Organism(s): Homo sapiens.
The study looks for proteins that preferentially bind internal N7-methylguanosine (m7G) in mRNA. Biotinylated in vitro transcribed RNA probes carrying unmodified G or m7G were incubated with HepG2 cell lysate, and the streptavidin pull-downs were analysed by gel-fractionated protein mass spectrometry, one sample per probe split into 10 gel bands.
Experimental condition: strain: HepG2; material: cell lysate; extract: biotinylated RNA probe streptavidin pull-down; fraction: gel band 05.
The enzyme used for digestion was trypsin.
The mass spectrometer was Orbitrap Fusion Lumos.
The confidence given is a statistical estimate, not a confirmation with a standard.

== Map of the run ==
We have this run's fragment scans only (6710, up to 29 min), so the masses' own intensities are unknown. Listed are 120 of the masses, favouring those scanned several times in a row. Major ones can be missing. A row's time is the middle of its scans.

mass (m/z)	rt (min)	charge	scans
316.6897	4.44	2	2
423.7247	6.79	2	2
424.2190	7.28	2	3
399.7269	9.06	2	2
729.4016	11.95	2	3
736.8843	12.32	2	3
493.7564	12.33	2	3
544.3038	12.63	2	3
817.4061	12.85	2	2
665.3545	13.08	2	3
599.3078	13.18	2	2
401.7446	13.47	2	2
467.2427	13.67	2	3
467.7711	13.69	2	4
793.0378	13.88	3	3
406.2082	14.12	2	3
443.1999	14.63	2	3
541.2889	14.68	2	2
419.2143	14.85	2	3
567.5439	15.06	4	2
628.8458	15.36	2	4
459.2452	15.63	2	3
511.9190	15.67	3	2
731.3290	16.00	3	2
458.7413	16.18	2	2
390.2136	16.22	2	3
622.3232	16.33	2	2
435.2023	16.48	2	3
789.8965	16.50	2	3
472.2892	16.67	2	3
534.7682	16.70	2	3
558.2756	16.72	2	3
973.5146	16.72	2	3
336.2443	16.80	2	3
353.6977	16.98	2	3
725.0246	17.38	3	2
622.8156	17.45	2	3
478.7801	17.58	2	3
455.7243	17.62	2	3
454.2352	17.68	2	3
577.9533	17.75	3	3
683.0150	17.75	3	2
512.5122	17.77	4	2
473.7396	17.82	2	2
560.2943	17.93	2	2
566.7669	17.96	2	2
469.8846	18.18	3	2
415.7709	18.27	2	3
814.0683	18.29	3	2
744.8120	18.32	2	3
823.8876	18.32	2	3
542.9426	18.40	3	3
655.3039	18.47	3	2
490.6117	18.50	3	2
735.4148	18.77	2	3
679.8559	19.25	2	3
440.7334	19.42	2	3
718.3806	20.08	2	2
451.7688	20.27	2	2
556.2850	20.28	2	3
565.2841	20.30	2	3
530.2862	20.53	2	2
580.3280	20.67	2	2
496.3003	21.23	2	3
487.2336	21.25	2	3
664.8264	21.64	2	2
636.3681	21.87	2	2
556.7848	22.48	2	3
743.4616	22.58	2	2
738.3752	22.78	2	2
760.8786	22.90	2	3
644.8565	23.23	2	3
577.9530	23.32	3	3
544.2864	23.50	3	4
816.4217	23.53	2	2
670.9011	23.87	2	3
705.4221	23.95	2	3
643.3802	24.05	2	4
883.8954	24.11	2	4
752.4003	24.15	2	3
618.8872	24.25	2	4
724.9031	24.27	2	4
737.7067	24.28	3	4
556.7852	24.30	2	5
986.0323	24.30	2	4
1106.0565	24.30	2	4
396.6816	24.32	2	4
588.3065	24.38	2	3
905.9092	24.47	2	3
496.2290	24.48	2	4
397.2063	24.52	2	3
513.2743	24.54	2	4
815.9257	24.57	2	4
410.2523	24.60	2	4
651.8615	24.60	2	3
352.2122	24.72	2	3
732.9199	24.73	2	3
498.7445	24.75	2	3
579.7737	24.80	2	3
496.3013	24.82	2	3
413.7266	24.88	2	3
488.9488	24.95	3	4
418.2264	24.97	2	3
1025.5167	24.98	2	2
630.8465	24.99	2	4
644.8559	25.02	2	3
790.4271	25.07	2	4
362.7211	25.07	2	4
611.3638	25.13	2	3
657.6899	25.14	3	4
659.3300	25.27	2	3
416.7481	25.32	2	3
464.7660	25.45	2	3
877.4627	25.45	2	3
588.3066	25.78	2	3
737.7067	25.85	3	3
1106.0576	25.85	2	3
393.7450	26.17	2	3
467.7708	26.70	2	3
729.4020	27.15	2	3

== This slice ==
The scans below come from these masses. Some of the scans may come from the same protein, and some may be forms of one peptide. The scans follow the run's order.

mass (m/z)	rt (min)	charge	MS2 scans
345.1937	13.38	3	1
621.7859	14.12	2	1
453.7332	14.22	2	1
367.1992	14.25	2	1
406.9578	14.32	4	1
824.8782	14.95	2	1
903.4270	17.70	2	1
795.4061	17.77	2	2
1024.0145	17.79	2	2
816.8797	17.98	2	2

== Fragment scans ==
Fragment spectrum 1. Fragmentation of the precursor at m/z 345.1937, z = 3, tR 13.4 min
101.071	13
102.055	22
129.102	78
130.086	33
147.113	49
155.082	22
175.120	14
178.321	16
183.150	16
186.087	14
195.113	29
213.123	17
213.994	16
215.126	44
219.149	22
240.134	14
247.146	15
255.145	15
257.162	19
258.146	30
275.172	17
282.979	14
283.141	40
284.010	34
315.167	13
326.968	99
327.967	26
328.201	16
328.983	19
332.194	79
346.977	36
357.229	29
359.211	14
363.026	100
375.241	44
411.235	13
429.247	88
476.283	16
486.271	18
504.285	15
Fragment ions:
* 147.113 = y1
* 275.172 = y2
* 332.194 = y3
* 429.247 = y4
* 215.126 = y4++
* 375.241 = b3
* 504.285 = b4
* 129.102 = y1-H2O
* 130.086 = y1-NH3
* 257.162 = y2-H2O
* 258.146 = y2-NH3
* 315.167 = y3-NH3
* 411.235 = y4-H2O
* 357.229 = b3-H2O
* 486.271 = b4-H2O
* 283.141 = internal-PGQ
* 101.071 = imm. Q
* 102.055 = imm. E
Rank 1: KFVETPGQK, probability 0.99

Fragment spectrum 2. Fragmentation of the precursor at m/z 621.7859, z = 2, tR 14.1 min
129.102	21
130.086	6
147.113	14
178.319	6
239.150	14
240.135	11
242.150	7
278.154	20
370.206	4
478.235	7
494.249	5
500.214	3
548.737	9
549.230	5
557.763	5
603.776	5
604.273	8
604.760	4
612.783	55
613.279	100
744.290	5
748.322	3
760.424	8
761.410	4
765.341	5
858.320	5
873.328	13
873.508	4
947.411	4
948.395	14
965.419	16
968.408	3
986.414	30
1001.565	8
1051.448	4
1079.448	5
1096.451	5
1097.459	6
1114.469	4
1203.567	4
Fragment ions:
* 147.113 = y1
* 278.154 = y2
* 478.235 = y4
* 744.290 = y6
* 873.328 = y7
* 986.414 = y8
* 557.763 = y9++
* 765.341 = b6
* 965.419 = b8
* 1096.451 = b9
* 548.737 = b9++
* 129.102 = y1-H2O
* 130.086 = y1-NH3
* 968.408 = y8-H2O
* 239.150 = b2-H2O
* 240.135 = b2-NH3
* 748.322 = b6-NH3
* 947.411 = b8-H2O
* 948.395 = b8-NH3
* 1079.448 = b9-NH3
* 612.783 = p-H2O++
* 613.279 = p-NH3++
* 1097.459 = b9 M+1
Rank 1: QKLEEDAEMK with a sodium ion in place of a proton (+21.982 Da) (unlocalised), probability 0.90

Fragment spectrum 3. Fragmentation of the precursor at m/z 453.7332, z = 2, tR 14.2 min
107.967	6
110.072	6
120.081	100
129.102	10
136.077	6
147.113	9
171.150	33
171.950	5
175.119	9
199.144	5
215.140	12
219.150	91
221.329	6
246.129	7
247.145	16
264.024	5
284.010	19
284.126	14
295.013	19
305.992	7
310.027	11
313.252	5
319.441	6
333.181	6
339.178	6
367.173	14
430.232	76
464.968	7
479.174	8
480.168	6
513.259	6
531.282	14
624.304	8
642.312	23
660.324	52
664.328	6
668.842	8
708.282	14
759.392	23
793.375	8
Fragment ions:
* 147.113 = y1
* 333.181 = y3
* 430.232 = y4
* 531.282 = y5
* 660.324 = y6
* 759.392 = y7
* 247.145 = b2
* 129.102 = y1-H2O
* 642.312 = y6-H2O
* 219.150 = a2
* 284.126 = internal-PGQ(+0.98)
* 120.081 = imm. F
Rank 1: FVETPGQ(+0.98)K, probability 0.98

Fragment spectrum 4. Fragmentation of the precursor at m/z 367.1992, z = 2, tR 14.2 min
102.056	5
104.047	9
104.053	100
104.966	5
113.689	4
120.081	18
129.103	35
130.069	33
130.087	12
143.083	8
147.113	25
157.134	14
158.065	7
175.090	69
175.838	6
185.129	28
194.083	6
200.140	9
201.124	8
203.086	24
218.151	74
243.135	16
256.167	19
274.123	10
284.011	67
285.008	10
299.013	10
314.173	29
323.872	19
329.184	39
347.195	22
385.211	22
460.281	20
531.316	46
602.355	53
Fragment ions:
* 147.113 = y1
* 218.151 = y2
* 347.195 = y3
* 460.281 = y4
* 531.316 = y5
* 602.355 = y6
* 203.086 = b2
* 274.123 = b3
* 129.103 = y1-H2O
* 130.087 = y1-NH3
* 200.140 = y2-H2O
* 201.124 = y2-NH3
* 329.184 = y3-H2O
* 175.090 = a2
* 143.083 = internal-AA
* 157.134 = internal-AL-CO
* 185.129 = internal-AL
* 243.135 = internal-LE
* 256.167 = internal-AAL
* 314.173 = internal-ALE
* 385.211 = internal-AALE
* 102.056 = imm. E
* 104.053 = imm. M
Rank 1: MAALEAK, probability 0.99

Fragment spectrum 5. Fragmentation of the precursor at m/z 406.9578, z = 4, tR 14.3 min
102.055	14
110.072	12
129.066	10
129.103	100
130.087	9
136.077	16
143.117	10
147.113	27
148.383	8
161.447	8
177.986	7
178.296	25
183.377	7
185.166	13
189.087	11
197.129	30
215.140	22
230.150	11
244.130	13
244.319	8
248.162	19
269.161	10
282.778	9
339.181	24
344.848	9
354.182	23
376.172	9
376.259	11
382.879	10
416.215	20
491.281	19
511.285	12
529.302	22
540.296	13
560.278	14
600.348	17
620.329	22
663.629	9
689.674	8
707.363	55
Fragment ions:
* 147.113 = y1
* 248.162 = y2
* 376.259 = y3
* 491.281 = y4
* 620.329 = y5
* 707.363 = y6
* 354.182 = y6++
* 416.215 = b4
* 529.302 = b5
* 129.103 = y1-H2O
* 130.087 = y1-NH3
* 230.150 = y2-H2O
* 269.161 = b3-H2O
* 511.285 = b5-H2O
* 102.055 = imm. E
Rank 1: SKAELM(+15.99)EISEDKTK, probability 0.99

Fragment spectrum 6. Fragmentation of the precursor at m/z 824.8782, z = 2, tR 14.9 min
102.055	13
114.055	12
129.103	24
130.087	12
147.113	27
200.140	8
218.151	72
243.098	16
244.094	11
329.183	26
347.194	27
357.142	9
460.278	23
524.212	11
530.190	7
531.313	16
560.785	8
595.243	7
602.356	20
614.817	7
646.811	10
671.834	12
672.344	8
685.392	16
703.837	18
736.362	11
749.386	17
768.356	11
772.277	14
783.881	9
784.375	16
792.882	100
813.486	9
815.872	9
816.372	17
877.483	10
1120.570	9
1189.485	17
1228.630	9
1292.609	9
Compared with scan 4, this peptide measures about 915.36 Da heavier. The peaks in common include scan 4's y1, y2, y3, y4, y5 and y6. Moved by the same mass: that scan's b3 to 1189.485 (b11 here).
Fragment ions:
* 147.113 = y1
* 218.151 = y2
* 347.194 = y3
* 460.278 = y4
* 531.313 = y5
* 602.356 = y6
* 749.386 = y7
* 877.483 = y8
* 1120.570 = y10
* 560.785 = y10++
* 1292.609 = y12
* 646.811 = y12++
* 703.837 = y13++
* 768.356 = y14++
* 114.055 = b1
* 243.098 = b2
* 357.142 = b3
* 772.277 = b7
* 524.212 = b9++
* 1189.485 = b11
* 595.243 = b11++
* 129.103 = y1-H2O
* 130.087 = y1-NH3
* 200.140 = y2-H2O
* 329.183 = y3-H2O
* 685.392 = y7-CH4SO
* 813.486 = y8-CH4SO
* 614.817 = y12-CH4SO++
* 671.834 = y13-CH4SO++
* 736.362 = y14-CH4SO++
* 792.882 = p-CH4SO++
* 815.872 = p-H2O++
* 816.372 = p-NH3++
* 244.094 = internal-EN
* 102.055 = imm. E
Rank 1: (+42.01)-AENGDNEKM(+15.99)AALEAK, probability 0.99

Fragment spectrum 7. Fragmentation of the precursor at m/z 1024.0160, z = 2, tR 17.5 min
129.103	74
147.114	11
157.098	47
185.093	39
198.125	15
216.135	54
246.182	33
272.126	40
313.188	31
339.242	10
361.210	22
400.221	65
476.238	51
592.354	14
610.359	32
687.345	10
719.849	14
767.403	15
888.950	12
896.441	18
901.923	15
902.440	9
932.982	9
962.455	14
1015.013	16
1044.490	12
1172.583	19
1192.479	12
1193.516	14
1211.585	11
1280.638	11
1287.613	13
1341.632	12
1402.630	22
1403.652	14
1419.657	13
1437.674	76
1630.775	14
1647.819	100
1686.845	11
Fragment ions:
* 147.114 = y1
* 246.182 = y2
* 361.210 = y3
* 476.238 = y4
* 767.403 = y6
* 896.441 = y7
* 1211.585 = y10
* 1437.674 = y12
* 1647.819 = y14
* 185.093 = b2
* 272.126 = b3
* 400.221 = b4
* 610.359 = b6
* 1280.638 = b12
* 1686.845 = b15
* 129.103 = y1-H2O
* 592.354 = b6-H2O
* 157.098 = a2
* 1015.013 = p-H2O++
* 198.125 = internal-SK-H2O
* 216.135 = internal-SK
* 313.188 = internal-PSK
* 339.242 = internal-KPL
Rank 1: SPSKPLPEVTDEYKN(+0.98)DVK, probability 0.99

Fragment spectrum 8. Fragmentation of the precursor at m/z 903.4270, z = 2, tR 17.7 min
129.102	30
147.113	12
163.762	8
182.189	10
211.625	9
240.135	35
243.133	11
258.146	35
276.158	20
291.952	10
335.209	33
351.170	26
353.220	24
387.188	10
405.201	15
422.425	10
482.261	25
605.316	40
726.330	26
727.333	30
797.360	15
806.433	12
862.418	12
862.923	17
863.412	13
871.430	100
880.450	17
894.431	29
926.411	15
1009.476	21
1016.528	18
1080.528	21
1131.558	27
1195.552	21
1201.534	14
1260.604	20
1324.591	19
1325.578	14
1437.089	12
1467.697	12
Fragment ions:
* 147.113 = y1
* 276.158 = y2
* 405.201 = y3
* 605.316 = y5
* 880.450 = y7
* 1009.476 = y8
* 1080.528 = y9
* 1195.552 = y10
* 1324.591 = y11
* 727.333 = y12++
* 240.135 = b2
* 353.220 = b3
* 482.261 = b4
* 726.330 = b6
* 797.360 = b7
* 926.411 = b8
* 1201.534 = b10
* 129.102 = y1-H2O
* 258.146 = y2-H2O
* 387.188 = y3-H2O
* 863.412 = y7-NH3
* 1016.528 = y9-CH4SO
* 1131.558 = y10-CH4SO
* 1260.604 = y11-CH4SO
* 335.209 = b3-H2O
* 871.430 = p-CH4SO++
* 894.431 = p-H2O++
* 243.133 = internal-LE
Rank 1: (-17.03)-QKLEEDAEM(+15.99)KSLEEK, probability 0.99

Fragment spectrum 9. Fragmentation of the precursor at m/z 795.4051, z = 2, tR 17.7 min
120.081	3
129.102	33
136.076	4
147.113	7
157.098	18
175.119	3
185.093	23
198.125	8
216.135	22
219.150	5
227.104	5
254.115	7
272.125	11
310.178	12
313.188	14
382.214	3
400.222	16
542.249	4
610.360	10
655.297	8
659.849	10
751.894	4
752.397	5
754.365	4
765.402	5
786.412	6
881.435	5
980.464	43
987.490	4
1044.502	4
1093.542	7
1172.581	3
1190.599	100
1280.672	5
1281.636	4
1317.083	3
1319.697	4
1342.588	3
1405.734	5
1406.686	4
Against scan 7, the neutral mass is about 457.22 Da lighter. The peaks in common include that scan's b2, b3, b4, b6 and y1. Shifted by that mass: that scan's y6 to 310.178 (y2 here), y10 to 754.365 (y6 here), y12 to 980.464 (y8 here), y14 to 1190.599 (y10 here).
Fragment ions:
* 147.113 = y1
* 310.178 = y2
* 655.297 = y5
* 754.365 = y6
* 980.464 = y8
* 1093.542 = y9
* 1190.599 = y10
* 659.849 = y11++
* 1405.734 = y12
* 751.894 = y13++
* 185.093 = b2
* 272.125 = b3
* 400.222 = b4
* 610.360 = b6
* 129.102 = y1-H2O
* 1172.581 = y10-H2O
* 254.115 = b3-H2O
* 382.214 = b4-H2O
* 157.098 = a2
* 786.412 = p-H2O++
* 198.125 = internal-SK-H2O
* 216.135 = internal-SK
* 227.104 = internal-PE
* 313.188 = internal-PSK
* 542.249 = internal-PEVTD
* 136.076 = imm. Y
* 752.397 = y13++ M+1
Rank 1: SPSKPLPEVTDEYK, probability 0.99

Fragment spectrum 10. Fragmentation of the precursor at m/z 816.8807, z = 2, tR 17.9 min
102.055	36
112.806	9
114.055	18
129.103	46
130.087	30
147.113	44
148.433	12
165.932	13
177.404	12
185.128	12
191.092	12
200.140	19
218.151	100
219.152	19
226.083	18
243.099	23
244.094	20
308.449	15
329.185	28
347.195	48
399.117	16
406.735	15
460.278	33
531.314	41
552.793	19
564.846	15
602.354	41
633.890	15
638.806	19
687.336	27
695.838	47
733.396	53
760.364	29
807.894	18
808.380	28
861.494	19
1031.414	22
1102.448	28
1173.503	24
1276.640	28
Relative to scan 6, this peptide measures about 15.99 Da lighter. The peaks in common include scan 6's b1, b2, y1, y2, y3, y4, y5 and y6. Moved by the same mass, divided by the ion's charge: scan 6's b11 to 1173.503, y7 to 733.396, y8 to 861.494, y10++ to 552.793, y12 to 1276.640.
Fragment ions:
* 147.113 = y1
* 218.151 = y2
* 347.195 = y3
* 460.278 = y4
* 531.314 = y5
* 602.354 = y6
* 733.396 = y7
* 861.494 = y8
* 552.793 = y10++
* 1276.640 = y12
* 695.838 = y13++
* 760.364 = y14++
* 114.055 = b1
* 243.099 = b2
* 1031.414 = b9
* 1102.448 = b10
* 1173.503 = b11
* 129.103 = y1-H2O
* 130.087 = y1-NH3
* 200.140 = y2-H2O
* 329.185 = y3-H2O
* 808.380 = p-NH3++
* 185.128 = internal-AL
* 226.083 = internal-EN-H2O
* 244.094 = internal-EN
* 102.055 = imm. E
* 219.152 = y2 M+1
Rank 1: (+42.01)-AENGDNEKMAALEAK, probability 0.99

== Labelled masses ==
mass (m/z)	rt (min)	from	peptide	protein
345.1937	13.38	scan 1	KFVETPGQK	SSB
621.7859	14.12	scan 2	QKLEEDAEMK, carrying a sodium ion in place of a proton (+21.982 Da) at an undetermined site	SSB
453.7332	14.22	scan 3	FVETPGQ(+0.98)K	SSB
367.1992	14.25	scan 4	MAALEAK	SSB
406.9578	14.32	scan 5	SKAELM(+15.99)EISEDKTK	SSB
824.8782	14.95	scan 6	(+42.01)-AENGDNEKM(+15.99)AALEAK	SSB
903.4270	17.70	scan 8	(-17.03)-QKLEEDAEM(+15.99)KSLEEK	SSB
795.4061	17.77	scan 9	SPSKPLPEVTDEYK	SSB
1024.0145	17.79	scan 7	SPSKPLPEVTDEYKN(+0.98)DVK	SSB
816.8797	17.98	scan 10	(+42.01)-AENGDNEKMAALEAK	SSB

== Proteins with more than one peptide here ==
- Scans 1, 2, 3, 4, 5, 6, 7, 8, 9 and 10: 9 peptides of Lupus La protein (SSB, P05455). These scans cover residues 2-16, 75-88, 92-109, 166-174 and 215-229 of its 408 residues.